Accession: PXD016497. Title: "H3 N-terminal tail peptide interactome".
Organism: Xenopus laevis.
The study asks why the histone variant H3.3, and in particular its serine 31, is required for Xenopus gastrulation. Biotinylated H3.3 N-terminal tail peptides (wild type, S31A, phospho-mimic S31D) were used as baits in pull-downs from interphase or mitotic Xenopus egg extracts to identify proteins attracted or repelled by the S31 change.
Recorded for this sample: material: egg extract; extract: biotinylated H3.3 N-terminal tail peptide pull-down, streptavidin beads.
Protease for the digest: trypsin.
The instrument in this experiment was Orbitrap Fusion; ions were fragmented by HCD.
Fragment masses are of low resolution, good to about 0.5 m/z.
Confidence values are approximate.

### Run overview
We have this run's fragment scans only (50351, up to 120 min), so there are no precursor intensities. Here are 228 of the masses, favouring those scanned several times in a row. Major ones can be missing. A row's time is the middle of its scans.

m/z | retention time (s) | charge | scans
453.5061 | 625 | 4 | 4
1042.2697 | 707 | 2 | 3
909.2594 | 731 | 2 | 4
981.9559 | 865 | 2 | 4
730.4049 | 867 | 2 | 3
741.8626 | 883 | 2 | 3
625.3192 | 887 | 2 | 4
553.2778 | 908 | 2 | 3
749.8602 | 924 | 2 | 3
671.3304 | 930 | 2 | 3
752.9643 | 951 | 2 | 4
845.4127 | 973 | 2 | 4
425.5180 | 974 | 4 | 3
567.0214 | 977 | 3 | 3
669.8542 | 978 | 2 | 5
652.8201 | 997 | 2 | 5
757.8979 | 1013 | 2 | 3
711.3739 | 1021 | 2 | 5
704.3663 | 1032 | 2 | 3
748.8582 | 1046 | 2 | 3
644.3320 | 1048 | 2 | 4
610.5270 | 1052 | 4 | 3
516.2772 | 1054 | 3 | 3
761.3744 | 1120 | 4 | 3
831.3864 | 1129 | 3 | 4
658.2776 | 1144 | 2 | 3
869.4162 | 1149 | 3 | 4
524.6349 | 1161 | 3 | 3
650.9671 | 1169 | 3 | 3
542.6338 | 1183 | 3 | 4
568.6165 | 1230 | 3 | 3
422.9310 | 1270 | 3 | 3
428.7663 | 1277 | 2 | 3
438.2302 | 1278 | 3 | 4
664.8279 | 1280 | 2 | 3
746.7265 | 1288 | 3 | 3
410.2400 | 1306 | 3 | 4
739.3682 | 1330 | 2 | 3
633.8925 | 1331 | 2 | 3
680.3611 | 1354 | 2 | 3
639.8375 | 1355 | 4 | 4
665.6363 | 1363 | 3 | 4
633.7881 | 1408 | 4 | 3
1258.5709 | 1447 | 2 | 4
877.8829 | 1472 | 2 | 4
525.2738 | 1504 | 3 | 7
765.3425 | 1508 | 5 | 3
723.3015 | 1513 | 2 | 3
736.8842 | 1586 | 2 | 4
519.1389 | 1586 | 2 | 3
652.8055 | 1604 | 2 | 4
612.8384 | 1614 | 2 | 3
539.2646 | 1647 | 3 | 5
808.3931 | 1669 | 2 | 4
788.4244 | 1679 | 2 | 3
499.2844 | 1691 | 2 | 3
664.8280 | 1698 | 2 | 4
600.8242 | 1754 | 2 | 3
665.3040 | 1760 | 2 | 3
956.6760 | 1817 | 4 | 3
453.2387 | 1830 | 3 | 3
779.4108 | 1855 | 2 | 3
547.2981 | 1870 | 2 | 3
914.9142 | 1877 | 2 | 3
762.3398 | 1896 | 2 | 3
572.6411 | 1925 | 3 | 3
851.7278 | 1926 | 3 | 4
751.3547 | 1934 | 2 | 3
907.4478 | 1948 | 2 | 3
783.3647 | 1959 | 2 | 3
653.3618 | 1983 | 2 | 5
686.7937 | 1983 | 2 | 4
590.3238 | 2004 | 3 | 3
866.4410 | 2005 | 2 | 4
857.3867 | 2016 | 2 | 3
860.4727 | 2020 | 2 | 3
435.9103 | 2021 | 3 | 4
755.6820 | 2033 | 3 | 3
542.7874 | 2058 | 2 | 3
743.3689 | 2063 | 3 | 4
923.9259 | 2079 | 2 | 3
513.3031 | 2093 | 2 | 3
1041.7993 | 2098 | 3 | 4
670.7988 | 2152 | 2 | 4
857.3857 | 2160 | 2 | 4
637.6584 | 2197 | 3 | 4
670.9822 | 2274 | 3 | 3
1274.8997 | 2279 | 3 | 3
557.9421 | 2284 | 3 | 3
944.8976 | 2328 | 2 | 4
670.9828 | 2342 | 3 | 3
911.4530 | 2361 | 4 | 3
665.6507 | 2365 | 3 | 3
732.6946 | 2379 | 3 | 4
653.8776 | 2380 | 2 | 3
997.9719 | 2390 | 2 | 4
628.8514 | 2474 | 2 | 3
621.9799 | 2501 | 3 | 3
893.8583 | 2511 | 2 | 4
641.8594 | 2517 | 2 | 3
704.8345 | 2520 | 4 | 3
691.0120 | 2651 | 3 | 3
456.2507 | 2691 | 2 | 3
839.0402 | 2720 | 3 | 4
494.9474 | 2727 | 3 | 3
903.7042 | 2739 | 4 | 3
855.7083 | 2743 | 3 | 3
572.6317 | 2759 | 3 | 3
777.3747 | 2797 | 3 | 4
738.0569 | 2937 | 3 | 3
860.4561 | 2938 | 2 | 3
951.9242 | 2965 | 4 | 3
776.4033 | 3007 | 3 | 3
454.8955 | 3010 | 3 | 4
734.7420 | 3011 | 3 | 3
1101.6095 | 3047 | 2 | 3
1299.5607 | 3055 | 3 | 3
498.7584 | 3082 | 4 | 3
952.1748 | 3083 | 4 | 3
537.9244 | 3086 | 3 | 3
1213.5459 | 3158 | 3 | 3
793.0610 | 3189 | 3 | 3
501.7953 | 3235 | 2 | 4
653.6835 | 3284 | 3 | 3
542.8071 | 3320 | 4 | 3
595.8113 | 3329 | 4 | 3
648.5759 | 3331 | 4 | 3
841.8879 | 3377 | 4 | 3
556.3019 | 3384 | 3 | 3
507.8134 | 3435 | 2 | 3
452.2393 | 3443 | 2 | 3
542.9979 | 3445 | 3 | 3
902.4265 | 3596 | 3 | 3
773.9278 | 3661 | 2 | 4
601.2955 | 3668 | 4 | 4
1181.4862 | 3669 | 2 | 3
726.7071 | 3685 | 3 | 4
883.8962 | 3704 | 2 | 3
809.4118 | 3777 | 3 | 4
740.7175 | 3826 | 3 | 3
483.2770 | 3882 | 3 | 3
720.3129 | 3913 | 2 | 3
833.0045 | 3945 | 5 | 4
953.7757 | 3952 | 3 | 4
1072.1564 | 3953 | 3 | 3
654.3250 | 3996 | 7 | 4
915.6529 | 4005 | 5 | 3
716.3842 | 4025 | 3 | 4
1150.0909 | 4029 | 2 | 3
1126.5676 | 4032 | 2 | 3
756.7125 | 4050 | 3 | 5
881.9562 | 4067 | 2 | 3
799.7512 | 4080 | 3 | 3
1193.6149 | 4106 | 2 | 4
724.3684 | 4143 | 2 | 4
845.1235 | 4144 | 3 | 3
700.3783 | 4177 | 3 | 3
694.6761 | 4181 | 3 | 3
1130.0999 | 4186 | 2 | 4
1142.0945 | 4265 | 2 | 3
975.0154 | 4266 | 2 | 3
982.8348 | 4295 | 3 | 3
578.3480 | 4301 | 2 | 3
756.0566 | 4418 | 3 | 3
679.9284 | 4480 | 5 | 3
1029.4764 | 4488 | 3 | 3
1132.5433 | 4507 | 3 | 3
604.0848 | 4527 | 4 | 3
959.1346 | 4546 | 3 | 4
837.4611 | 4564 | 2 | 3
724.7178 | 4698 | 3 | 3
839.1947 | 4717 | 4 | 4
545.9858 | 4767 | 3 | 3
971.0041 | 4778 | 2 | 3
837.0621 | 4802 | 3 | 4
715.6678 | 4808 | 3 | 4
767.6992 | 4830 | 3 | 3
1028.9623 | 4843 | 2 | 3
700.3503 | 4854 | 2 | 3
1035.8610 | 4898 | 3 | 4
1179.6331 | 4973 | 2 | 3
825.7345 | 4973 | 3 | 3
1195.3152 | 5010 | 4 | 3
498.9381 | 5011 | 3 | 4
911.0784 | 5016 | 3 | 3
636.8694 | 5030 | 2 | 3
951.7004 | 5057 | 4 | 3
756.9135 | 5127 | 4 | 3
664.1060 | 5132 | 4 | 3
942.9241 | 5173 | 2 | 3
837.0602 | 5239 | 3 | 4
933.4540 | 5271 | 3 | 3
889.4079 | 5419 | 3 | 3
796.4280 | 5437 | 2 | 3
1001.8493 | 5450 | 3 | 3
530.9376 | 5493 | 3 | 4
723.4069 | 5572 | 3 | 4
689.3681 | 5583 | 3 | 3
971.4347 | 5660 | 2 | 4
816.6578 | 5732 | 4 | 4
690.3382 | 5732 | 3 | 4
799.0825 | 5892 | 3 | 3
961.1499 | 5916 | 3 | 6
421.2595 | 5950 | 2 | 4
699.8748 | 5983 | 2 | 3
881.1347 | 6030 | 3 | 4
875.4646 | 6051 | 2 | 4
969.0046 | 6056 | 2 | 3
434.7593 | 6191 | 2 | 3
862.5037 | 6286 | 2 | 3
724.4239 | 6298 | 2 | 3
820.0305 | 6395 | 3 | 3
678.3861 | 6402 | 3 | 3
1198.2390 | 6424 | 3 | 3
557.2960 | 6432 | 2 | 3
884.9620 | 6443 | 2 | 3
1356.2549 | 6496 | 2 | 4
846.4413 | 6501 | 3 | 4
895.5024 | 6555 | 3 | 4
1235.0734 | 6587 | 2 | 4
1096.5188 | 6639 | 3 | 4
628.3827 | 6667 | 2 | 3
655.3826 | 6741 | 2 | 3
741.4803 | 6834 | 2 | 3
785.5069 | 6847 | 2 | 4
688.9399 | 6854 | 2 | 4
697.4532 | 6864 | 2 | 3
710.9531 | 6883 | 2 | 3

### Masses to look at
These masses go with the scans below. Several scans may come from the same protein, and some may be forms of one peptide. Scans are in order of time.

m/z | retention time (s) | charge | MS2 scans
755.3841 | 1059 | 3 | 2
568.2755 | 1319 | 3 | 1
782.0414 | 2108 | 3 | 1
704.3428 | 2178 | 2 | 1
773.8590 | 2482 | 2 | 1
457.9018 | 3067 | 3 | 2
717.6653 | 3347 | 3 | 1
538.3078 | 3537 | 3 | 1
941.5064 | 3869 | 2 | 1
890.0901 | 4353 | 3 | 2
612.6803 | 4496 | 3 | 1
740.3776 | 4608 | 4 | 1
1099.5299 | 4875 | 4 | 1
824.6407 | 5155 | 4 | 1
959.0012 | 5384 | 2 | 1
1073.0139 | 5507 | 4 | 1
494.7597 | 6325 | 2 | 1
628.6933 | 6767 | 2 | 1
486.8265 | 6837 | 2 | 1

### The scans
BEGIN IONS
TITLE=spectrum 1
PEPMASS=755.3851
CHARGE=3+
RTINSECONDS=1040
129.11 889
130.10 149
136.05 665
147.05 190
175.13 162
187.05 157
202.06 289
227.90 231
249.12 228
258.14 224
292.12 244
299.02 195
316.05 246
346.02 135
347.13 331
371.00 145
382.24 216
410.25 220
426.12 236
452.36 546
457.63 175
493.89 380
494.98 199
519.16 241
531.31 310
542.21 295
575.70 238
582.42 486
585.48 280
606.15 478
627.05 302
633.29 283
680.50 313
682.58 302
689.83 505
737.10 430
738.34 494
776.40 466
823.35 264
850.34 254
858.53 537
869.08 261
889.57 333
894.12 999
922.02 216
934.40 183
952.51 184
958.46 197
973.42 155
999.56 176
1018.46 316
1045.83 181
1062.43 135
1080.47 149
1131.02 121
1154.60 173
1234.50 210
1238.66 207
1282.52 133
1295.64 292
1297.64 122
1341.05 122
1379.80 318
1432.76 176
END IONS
Best candidate: VSYKAPSVHGGYGGQGISVSSAR (0.99)
Source protein: Keratin, type I cytoskeletal 19 (krt19.L, A0A8J0TRW3) (or a close relative)
Fragment matches: 894.12 -> y19 2+ | 136.05 -> imm. Y | 858.53 -> y18 2+ | 606.15 -> y6 | 776.40 -> y8 | 1018.46 -> y11 | 531.31 -> b5-H2O | 542.21 -> b11 2+ | 1295.64 -> y14 | 316.05 -> y3-NH3 | 519.16 -> y5 | 1238.66 -> y13 | 952.51 -> b9-NH3 | 1045.83 -> b22 2+ | 1432.76 -> y15 | 175.13 -> y1 | 187.05 -> b2

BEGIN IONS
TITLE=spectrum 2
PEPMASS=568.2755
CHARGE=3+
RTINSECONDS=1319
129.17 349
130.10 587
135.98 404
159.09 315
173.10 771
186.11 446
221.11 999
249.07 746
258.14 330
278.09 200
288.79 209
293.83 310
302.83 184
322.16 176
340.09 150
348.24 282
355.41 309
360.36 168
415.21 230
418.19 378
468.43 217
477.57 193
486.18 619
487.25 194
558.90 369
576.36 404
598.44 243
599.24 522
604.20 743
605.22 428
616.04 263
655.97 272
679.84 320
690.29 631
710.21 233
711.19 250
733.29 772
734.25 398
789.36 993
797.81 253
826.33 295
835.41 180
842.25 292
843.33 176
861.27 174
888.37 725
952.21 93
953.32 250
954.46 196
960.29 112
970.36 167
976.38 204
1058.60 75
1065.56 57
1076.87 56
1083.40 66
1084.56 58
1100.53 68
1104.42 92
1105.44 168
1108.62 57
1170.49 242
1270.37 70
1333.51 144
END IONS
Best candidate: RFNWEQDQIAHMK (0.99)
Source protein: ATP-binding cassette sub-family F member 2 (abcf2.S, A0A8J0SYL0)
Fragment matches: 733.29 -> b5 | 604.20 -> b4 | 486.18 -> y4 | 599.24 -> y5 | 734.25 -> b5 13C | 418.19 -> b3 | 129.17 -> a1 or y1-H2O | 159.09 -> imm. W | 842.25 -> y7 | 415.21 -> y3 | 976.38 -> b7 | 278.09 -> y2 | 487.25 -> y4 13C | 302.83 -> b4 2+ | 843.33 -> y7 13C | 861.27 -> b6 | 970.36 -> y8 | 1104.42 -> b8

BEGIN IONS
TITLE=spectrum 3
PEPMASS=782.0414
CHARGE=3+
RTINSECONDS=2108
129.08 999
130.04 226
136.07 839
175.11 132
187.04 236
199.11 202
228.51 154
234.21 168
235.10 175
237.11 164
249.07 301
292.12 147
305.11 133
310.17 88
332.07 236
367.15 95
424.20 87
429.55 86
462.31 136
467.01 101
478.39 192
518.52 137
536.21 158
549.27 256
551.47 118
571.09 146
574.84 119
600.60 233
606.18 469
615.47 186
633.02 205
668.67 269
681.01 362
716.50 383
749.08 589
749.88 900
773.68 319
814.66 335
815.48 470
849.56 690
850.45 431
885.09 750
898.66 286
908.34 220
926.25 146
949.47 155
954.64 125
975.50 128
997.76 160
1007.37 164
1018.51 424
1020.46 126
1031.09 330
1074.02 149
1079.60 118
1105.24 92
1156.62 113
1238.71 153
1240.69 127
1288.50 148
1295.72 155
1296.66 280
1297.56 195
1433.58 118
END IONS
Relative to scan 1, the neutral mass is about 79.97 Da heavier. Shared peaks include that scan's b2, y1, y6, y11, y13 and y14. Shifted by that mass, divided by the ion's charge: scan 1's y18 2+ to 898.66.
Best candidate: VSYKAPS[+79.9663]VHGGYGGQGISVSSAR (0.85); else none of these (0.15)
Source protein: Keratin, type I cytoskeletal 19 (krt19.L, A0A8J0TRW3) (or a close relative)
Fragment matches: 749.88 -> precursor-H3PO4 3+ | 136.07 -> imm. Y | 885.09 -> y19-H3PO4 2+ | 849.56 -> y18-H3PO4 2+ or y17 2+ | 606.18 -> y6 | 1018.51 -> y11 | 716.50 -> y22-H3PO4 3+ or y15 2+ | 898.66 -> y18 2+ | 549.27 -> b5 | 332.07 -> b3-H2O | 187.04 -> b2 | 478.39 -> b4 or y15 3+ | 1295.72 -> y14 | 1238.71 -> y13 | 1074.02 -> y22-H3PO4 2+ | 175.11 -> y1 | 1079.60 -> y21 2+

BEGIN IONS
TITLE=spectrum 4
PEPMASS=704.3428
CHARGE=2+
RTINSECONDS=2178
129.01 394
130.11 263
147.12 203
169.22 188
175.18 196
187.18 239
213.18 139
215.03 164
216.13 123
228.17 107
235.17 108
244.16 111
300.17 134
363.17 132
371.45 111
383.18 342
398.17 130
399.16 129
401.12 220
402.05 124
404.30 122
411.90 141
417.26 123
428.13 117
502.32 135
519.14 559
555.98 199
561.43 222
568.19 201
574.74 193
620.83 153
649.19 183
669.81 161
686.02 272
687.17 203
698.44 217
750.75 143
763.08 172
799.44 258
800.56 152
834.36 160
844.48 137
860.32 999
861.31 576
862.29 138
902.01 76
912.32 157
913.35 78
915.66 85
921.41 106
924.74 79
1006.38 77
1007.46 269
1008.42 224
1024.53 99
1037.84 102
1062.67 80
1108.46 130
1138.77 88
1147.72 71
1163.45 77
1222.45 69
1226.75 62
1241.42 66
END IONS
Best candidate: ADLTFPNANTSEK (0.99)
Source protein: PAN2-PAN3 deadenylation complex catalytic subunit PAN2 (PAN2, A0A974DIV0)
Fragment matches: 860.32 -> y8 | 861.31 -> y8 13C | 129.01 -> y1-H2O | 383.18 -> b4-H2O | 1007.46 -> y9 | 187.18 -> b2 | 401.12 -> b4 | 147.12 -> y1 | 649.19 -> y6 | 763.08 -> y7 | 300.17 -> b3 | 363.17 -> y3 | 1108.46 -> y10

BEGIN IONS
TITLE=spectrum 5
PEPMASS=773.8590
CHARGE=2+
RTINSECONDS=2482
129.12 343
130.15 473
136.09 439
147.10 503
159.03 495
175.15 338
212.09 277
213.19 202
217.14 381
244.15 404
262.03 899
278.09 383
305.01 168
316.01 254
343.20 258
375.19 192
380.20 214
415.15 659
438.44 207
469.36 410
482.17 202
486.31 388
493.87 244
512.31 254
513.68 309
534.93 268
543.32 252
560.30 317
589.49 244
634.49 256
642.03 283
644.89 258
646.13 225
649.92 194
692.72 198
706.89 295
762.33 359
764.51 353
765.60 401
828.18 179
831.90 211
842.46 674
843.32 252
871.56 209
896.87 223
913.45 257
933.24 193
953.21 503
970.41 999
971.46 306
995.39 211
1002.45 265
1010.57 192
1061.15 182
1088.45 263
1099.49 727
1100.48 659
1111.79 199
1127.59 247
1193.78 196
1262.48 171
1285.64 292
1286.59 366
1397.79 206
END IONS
Relative to scan 2, this peptide measures about 156.10 Da lighter. The peaks in common include that scan's y2, y3, y4, y7 and y8. Shifted by that mass: that scan's b3 to 262.03 (b2 here).
Best candidate: FNWEQDQIAHMK (0.99)
Source protein: ATP-binding cassette sub-family F member 2 (abcf2.S, A0A8J0SYL0)
Fragment matches: 970.41 -> y8 | 262.03 -> b2 | 1099.49 -> y9 | 842.46 -> y7 | 415.15 -> y3 | 147.10 -> y1 | 159.03 -> imm. W | 244.15 -> b2-H2O | 486.31 -> y4 | 278.09 -> y2 | 764.51 -> precursor-H2O 2+ | 129.12 -> y1-H2O | 971.46 -> y8 13C | 1285.64 -> y10 | 843.32 -> y7 13C

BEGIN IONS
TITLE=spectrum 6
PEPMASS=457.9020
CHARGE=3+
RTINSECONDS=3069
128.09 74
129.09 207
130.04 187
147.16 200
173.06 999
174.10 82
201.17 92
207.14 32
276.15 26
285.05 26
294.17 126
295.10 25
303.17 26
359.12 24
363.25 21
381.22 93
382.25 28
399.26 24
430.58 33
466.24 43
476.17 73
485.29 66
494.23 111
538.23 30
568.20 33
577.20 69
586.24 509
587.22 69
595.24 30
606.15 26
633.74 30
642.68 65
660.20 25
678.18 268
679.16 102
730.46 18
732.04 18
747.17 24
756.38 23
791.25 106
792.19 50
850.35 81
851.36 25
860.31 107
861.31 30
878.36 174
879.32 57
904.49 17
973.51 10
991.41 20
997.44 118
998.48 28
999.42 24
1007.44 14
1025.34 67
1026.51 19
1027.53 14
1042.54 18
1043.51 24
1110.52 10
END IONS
Best candidate: SLSDRGFDLSFK (0.99)
Source protein: Dolichyl-diphosphooligosaccharide--protein glycosyltransferase 48 kDa subunit (ddost, Q6GNR9)
Fragment matches: 173.06 -> a2 | 586.24 -> y10 2+ | 129.09 -> y1-H2O | 147.16 -> y1 | 878.36 -> b8 | 294.17 -> y2 | 494.23 -> y4 | 860.31 -> b8-H2O | 381.22 -> y3 | 201.17 -> b2 | 485.29 -> y8 2+ | 879.32 -> b8 13C | 861.31 -> b8-H2O 13C | 276.15 -> y2-H2O | 756.38 -> y6 | 363.25 -> y3-H2O | 991.41 -> b9

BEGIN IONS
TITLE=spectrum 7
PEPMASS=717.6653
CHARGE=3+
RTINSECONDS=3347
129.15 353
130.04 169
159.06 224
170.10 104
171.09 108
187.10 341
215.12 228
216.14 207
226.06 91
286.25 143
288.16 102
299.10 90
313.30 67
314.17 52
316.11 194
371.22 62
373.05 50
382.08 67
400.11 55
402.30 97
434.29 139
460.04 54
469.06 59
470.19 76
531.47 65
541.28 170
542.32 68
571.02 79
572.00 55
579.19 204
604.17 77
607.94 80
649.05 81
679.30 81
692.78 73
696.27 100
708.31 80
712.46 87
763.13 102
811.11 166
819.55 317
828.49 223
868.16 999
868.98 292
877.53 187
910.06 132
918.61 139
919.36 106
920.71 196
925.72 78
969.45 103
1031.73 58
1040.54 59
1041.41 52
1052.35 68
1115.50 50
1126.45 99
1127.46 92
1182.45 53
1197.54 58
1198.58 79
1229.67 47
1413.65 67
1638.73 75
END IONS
Best candidate: WETPPQNTASLDDFDRMK (0.90)
Source protein: cAMP-dependent protein kinase (Q90WN2)
Fragment matches: 868.16 -> y15 2+ | 129.15 -> y1-H2O | 819.55 -> y14 2+ | 159.06 -> imm. W | 579.19 -> y15 3+ | 316.11 -> b2 | 811.11 -> y6 or y14-NH3 2+ | 434.29 -> y3 | 918.61 -> y16 2+ | 288.16 -> a2 | 696.27 -> y5 | 1126.45 -> y9 | 679.30 -> y5-NH3 | 1197.54 -> y10

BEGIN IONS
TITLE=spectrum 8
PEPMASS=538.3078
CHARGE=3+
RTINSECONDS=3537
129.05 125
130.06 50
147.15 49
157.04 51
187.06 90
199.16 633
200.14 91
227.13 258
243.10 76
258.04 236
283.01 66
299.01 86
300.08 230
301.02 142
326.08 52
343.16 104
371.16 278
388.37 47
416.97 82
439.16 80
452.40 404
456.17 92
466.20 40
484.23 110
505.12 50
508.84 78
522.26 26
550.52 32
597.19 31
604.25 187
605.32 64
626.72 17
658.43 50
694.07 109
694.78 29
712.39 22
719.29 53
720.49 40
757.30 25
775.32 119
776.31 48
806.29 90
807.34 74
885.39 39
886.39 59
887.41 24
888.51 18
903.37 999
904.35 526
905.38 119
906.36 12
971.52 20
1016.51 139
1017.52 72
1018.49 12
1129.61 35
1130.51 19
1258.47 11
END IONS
Best candidate: LLAGELLPSDGMIRK (0.99)
Source protein: ATP-binding cassette sub-family F member 2 (abcf2.S, A0A8J0SYL0)
Fragment matches: 903.37 -> y8 | 199.16 -> a2 | 904.35 -> y8 13C | 452.40 -> y8 2+ | 227.13 -> b2 | 604.25 -> y5 | 1016.51 -> y9 | 129.05 -> y1-H2O | 484.23 -> b5 | 694.07 -> y13 2+ | 456.17 -> a5 | 806.29 -> y7 | 508.84 -> y9 2+ | 1017.52 -> y9 13C | 605.32 -> y5 13C | 886.39 -> y8-NH3 | 719.29 -> y6 | 658.43 -> y12 2+ | 147.15 -> y1 | 466.20 -> b5-H2O | 885.39 -> y8-H2O | 1129.61 -> y10 | 597.19 -> b6 | 887.41 -> y8-NH3 13C | 1130.51 -> y10 13C

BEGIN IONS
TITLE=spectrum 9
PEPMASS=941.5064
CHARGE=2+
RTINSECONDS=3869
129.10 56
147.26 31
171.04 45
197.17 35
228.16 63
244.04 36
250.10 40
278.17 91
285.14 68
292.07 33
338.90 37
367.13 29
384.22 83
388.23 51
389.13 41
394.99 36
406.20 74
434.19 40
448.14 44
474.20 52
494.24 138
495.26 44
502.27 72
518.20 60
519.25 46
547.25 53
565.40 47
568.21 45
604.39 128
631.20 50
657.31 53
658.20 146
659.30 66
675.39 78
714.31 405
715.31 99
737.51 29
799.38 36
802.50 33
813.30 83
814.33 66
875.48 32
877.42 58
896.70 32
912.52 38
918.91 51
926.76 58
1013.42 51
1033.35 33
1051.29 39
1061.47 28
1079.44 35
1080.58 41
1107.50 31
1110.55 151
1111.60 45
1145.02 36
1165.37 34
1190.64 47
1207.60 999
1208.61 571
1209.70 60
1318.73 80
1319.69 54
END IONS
Best candidate: VGINYQPPTVVPNGDLAK (0.99)
Source protein: Tubulin alpha chain (tuba5.S, Q7ZTP0)
Fragment matches: 1207.60 -> y12 | 1208.61 -> y12 13C | 714.31 -> y7 | 1110.55 -> y11 | 658.20 -> b6-NH3 | 604.39 -> y12 2+ | 715.31 -> y7 13C | 813.30 -> y8 | 384.22 -> b4 | 1318.73 -> y13-NH3 | 675.39 -> b6 | 659.30 -> b6-NH3 13C | 1319.69 -> y13-NH3 13C | 547.25 -> b5 | 657.31 -> b6-H2O | 1013.42 -> y10 | 1190.64 -> y12-NH3 | 1111.60 -> y11 13C | 912.52 -> y9 | 367.13 -> b4-NH3

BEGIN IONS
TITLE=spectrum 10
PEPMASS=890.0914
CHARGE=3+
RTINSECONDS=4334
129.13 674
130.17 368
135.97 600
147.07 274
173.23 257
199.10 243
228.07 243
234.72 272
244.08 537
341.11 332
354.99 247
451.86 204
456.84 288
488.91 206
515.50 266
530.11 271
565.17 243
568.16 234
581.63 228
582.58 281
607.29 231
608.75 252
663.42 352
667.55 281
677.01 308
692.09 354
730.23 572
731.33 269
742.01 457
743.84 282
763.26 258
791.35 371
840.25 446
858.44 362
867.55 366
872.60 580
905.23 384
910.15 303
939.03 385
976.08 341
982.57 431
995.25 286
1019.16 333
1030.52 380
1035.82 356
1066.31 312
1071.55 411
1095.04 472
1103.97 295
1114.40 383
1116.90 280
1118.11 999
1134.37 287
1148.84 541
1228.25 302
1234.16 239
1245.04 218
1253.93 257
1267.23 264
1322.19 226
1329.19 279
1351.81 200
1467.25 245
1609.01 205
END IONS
Best candidate: no confident match

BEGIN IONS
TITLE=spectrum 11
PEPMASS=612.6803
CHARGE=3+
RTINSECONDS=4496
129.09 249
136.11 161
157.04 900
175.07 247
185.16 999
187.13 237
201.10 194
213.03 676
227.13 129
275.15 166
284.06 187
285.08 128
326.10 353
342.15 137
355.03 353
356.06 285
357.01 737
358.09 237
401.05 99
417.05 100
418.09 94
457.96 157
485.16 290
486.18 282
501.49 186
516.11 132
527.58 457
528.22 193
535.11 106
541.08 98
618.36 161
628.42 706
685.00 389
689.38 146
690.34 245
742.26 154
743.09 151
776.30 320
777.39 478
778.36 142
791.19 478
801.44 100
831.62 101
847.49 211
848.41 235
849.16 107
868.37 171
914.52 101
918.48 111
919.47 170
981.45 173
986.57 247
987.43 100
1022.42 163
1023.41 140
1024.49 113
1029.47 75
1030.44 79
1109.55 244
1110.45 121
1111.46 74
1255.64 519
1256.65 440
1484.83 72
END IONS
Best candidate: ALAPDLPEDLYHLIKK (0.99)
Source protein: a variant or close relative of Small ribosomal subunit protein uS15 (rps13, P49393)
Fragment matches: 185.16 -> b2 | 157.04 -> a2 | 628.42 -> y10 2+ | 1255.64 -> y10 | 791.19 -> y13 2+ | 527.58 -> y13 3+ | 1256.65 -> y10 13C | 685.00 -> y11 2+ | 501.49 -> y4 | 275.15 -> y2 | 136.11 -> imm. Y | 457.96 -> y7 2+ | 742.26 -> y12 2+ | 914.52 -> y7 | 801.44 -> y6 | 1029.47 -> y8

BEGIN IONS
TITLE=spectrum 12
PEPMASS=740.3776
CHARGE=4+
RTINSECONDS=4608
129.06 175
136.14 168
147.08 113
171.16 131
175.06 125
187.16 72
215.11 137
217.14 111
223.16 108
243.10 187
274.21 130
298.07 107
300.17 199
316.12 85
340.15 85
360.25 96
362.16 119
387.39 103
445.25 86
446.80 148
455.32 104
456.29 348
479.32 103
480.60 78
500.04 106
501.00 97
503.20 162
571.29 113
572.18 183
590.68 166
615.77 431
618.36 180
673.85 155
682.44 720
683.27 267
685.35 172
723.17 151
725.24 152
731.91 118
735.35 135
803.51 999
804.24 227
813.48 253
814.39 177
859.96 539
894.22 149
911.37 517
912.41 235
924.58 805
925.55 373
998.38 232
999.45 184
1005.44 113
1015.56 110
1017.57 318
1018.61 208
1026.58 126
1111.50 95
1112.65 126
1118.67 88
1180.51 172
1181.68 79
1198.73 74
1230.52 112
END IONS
Best candidate: IGRYHQHLTEQLELELSPLEYMMK (0.99)
Source protein: ATP-binding cassette sub-family F member 2 (abcf2.S, A0A8J0SYL0)
Fragment matches: 803.51 -> b13 2+ | 924.58 -> b15 2+ | 682.44 -> b11 2+ | 859.96 -> b14 2+ | 911.37 -> y7 | 456.29 -> y7 2+ | 912.41 -> y7 13C | 998.38 -> y8 | 999.45 -> y8 13C | 572.18 -> y4 | 618.36 -> b10 2+ | 129.06 -> y1-H2O | 136.14 -> imm. Y | 503.20 -> b8 2+ | 446.80 -> b7 2+ | 171.16 -> b2 | 147.08 -> y1 | 1005.44 -> b8 | 1015.56 -> b17-H2O 2+ | 1111.50 -> y9

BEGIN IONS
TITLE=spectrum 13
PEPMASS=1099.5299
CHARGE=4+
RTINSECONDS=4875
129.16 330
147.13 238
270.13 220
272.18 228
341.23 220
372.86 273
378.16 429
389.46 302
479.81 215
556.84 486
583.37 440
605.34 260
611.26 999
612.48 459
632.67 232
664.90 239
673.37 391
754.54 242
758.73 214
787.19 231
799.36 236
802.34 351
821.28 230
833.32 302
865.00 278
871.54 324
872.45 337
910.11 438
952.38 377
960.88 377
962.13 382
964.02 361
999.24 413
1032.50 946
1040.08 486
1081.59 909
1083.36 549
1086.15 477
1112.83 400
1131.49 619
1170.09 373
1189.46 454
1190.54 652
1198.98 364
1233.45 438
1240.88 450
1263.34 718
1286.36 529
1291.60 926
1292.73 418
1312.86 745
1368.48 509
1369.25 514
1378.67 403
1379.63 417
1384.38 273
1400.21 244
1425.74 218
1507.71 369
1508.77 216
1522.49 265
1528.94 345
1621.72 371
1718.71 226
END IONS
Best candidate: LRNQVPYQLESESDIFSQVPES[+79.9663]PIGREEEPHLYMVAK (0.60); else LRNQVPYQLESESDIFSQVPESPIGREEEPHLY[+79.9663]MVAK (0.05); else none of these (0.35)
Source protein: PAN2-PAN3 deadenylation complex catalytic subunit PAN2 (PAN2, A0A974DIV0), if the peptide is right
Fragment matches for the first candidate: 611.26 -> y5 or b5 | 1081.59 -> y18 2+ | 1131.49 -> y19 2+ | 1368.48 -> y23 2+ | 556.84 -> b9 2+ | 673.37 -> y11 2+ | 871.54 -> b7 | 1384.38 -> b36-H3PO4 3+ | 754.54 -> y19 3+ | 664.90 -> b11 2+ | 147.13 -> y1 | 821.28 -> b14-H2O 2+ | 1718.71 -> b30-H3PO4 2+ | 270.13 -> b2 | 479.81 -> y8 2+

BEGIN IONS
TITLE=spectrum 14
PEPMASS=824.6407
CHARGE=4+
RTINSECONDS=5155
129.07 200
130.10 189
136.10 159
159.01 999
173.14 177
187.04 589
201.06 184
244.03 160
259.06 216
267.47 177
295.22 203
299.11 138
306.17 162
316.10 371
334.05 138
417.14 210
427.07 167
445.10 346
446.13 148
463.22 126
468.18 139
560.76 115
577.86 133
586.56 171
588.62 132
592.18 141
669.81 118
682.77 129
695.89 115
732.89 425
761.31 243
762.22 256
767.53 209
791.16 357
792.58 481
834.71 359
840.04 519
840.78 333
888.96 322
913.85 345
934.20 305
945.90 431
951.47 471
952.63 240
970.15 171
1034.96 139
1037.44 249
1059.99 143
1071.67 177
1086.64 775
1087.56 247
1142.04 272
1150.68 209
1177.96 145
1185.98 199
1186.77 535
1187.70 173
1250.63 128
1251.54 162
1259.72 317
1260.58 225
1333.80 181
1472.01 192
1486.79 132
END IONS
Best candidate: DAEEWFFAQSEELNKEVATHTEQIQTSK (0.99)
Source protein: Keratin, type I cytoskeletal 19 (krt19.L, A0A8J0TRW3) (or a close relative)
Fragment matches: 159.01 -> imm. W | 1086.64 -> y19 2+ | 187.04 -> b2 | 840.04 -> b14-H2O 2+ or y22 3+ | 951.47 -> y24 3+ | 316.10 -> b3 | 791.16 -> y21 3+ | 445.10 -> b4 | 913.85 -> y16 2+ | 1259.72 -> y22 2+ | 934.20 -> y8 | 1037.44 -> y26 3+ | 417.14 -> y7 2+ or a4 | 767.53 -> y20 3+ | 1150.68 -> y20 2+ | 129.07 -> y1-H2O | 1185.98 -> y21 2+ | 1071.67 -> y9 | 427.07 -> b4-H2O | 1250.63 -> y22-H2O 2+ | 463.22 -> y4 | 695.89 -> y18 3+

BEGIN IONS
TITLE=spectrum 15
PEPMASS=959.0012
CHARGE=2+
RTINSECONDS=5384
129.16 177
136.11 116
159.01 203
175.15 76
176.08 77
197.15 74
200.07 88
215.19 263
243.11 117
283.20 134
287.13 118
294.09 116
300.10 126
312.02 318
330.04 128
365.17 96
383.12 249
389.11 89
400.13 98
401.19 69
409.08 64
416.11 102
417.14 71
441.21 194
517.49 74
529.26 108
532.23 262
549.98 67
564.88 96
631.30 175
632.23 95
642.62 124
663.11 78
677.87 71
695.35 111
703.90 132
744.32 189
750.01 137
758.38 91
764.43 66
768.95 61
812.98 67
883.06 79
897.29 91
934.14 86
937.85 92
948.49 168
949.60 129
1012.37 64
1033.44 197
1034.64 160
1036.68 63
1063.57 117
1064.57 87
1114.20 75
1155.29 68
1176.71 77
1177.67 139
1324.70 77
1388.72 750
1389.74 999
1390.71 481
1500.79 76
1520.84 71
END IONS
Best candidate: ELSAQPDIDGFLVGGASLK (0.99)
Source protein: Triosephosphate isomerase (tpi1.L, A0A1L8FIG2)
Fragment matches: 1388.72 -> y14 | 312.02 -> b3-H2O | 215.19 -> a2 | 532.23 -> y6 | 383.12 -> b4-H2O | 744.32 -> y8 | 631.30 -> y7 | 948.49 -> y10 | 750.01 -> y15-H2O 2+ | 949.60 -> y10 13C | 330.04 -> b3 | 1063.57 -> y11 | 243.11 -> b2 | 695.35 -> y14 2+ | 529.26 -> b5 | 400.13 -> y4-H2O | 632.23 -> y7 13C | 1064.57 -> y11 13C | 1176.71 -> y12

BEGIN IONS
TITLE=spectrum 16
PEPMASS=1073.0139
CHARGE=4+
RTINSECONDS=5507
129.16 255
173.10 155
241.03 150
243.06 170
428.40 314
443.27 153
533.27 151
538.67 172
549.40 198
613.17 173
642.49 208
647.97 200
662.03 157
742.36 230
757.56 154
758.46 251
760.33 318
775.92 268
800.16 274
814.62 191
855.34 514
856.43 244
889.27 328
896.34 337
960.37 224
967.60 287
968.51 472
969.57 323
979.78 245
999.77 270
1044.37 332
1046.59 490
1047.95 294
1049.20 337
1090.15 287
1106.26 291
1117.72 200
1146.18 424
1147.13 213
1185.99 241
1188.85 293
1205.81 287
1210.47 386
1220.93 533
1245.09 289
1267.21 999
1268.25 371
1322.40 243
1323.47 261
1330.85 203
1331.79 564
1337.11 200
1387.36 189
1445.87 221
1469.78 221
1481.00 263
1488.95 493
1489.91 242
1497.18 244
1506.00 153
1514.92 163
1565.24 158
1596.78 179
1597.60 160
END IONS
Best candidate: AAHYGLELLESQSDLQNQLEEQRNEMTGTIENLEQEK at M+1 (0.80); else none of these (0.20)
Source protein: Protein Spindly-A (spdl1-a, Q5BIX7) (or a close relative), if the peptide is right
Fragment matches: 1267.21 -> y21 2+ | 855.34 -> b8 | 1488.95 -> y25 2+ | 968.51 -> b9 | 1146.18 -> y19 2+ | 1210.47 -> y20 2+ | 896.34 -> y15 2+ | 889.27 -> y7 | 969.57 -> b9 13C | 760.33 -> y6 | 428.40 -> b8 2+ | 999.77 -> b18 2+ | 856.43 -> b8 13C | 742.36 -> b7 | 960.37 -> y16 2+ or b25-H2O 3+ | 1337.11 -> y34 3+ | 549.40 -> b10 2+ | 814.62 -> b15 2+ | 613.17 -> b6 | 443.27 -> b4 | 533.27 -> y4

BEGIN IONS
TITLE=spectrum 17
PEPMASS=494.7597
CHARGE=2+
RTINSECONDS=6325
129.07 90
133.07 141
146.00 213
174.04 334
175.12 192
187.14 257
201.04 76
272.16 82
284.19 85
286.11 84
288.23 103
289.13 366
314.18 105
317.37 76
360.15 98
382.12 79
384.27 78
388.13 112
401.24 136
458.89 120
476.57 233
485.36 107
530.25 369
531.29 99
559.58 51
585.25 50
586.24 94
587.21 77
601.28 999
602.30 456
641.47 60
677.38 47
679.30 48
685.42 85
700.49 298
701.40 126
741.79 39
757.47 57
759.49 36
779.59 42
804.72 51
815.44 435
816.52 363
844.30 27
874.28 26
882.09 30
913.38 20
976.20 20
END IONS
Best candidate: [+42.0106]-MDVAELLR (0.99)
Source protein: Catenin beta like 1 S homeolog (ctnnbl1.S, Q6AZH5)
Fragment matches: 601.28 -> y5 | 602.30 -> y5 13C | 815.44 -> y7 | 530.25 -> y4 | 289.13 -> b2 | 174.04 -> b1 | 700.49 -> y6 | 146.00 -> a1 | 401.24 -> y3 | 388.13 -> b3 | 288.23 -> y2 | 531.29 -> y4 13C | 360.15 -> a3 | 384.27 -> y3-NH3

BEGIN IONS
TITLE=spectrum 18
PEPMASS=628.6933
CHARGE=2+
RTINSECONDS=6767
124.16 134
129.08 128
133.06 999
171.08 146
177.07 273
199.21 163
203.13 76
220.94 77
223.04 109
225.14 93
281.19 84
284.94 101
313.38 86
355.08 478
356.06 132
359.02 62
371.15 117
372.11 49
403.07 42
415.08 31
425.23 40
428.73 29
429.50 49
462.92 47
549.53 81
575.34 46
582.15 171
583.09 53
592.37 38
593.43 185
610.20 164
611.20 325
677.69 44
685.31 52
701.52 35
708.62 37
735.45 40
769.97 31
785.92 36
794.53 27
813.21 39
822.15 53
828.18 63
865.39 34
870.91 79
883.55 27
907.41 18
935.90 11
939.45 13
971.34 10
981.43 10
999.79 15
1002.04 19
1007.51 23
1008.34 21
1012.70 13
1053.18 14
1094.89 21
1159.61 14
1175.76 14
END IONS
Best candidate: unknown

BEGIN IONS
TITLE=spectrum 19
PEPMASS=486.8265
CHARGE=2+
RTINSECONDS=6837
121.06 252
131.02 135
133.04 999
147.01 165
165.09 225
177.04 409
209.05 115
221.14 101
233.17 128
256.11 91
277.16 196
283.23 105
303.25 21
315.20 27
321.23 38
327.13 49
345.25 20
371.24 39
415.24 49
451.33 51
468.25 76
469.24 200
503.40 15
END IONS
Best candidate: unknown

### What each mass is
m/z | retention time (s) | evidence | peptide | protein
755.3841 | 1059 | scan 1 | VSYKAPSVHGGYGGQGISVSSAR | krt19.L (or a close relative)
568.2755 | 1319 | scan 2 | RFNWEQDQIAHMK | abcf2.S
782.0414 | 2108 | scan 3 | VSYKAPS[+79.9663]VHGGYGGQGISVSSAR | krt19.L (or a close relative)
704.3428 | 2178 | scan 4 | ADLTFPNANTSEK | PAN2
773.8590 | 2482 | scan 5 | FNWEQDQIAHMK | abcf2.S
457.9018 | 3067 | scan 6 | SLSDRGFDLSFK | ddost
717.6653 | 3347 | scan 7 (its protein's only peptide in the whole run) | WETPPQNTASLDDFDRMK | cAMP-dependent protein kinase (Q90WN2) (rests on one peptide)
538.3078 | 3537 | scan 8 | LLAGELLPSDGMIRK | abcf2.S
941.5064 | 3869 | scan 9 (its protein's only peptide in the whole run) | VGINYQPPTVVPNGDLAK | tuba5.S (rests on one peptide)
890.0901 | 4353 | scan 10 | no label | -
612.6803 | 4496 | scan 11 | ALAPDLPEDLYHLIKK | a variant or close relative of rps13
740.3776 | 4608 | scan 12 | IGRYHQHLTEQLELELSPLEYMMK | abcf2.S
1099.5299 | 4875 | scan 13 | LRNQVPYQLESESDIFSQVPES[+79.9663]PIGREEEPHLYMVAK (uncertain) | PAN2, if the peptide is right
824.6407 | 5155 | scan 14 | DAEEWFFAQSEELNKEVATHTEQIQTSK | krt19.L (or a close relative)
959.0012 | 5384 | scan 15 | ELSAQPDIDGFLVGGASLK | tpi1.L
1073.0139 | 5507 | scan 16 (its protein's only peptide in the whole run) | AAHYGLELLESQSDLQNQLEEQRNEMTGTIENLEQEK at M+1 (uncertain) | spdl1-a (or a close relative), if the peptide is right (rests on one peptide)
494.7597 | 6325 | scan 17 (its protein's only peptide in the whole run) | [+42.0106]-MDVAELLR | ctnnbl1.S (rests on one peptide)
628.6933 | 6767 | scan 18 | no label | -
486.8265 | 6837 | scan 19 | no label | -

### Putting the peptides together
- Scans 1, 3 and 14: 2 peptides of Keratin, type I cytoskeletal 19 (krt19.L, A0A8J0TRW3). These scans cover residues 27-49 and 290-317 of its 426 residues.
- Scans 2, 5, 8 and 12: 4 peptides of ATP-binding cassette sub-family F member 2 (abcf2.S, A0A8J0SYL0). These scans cover residues 322-334, 437-451 and 457-480 of its 614 residues.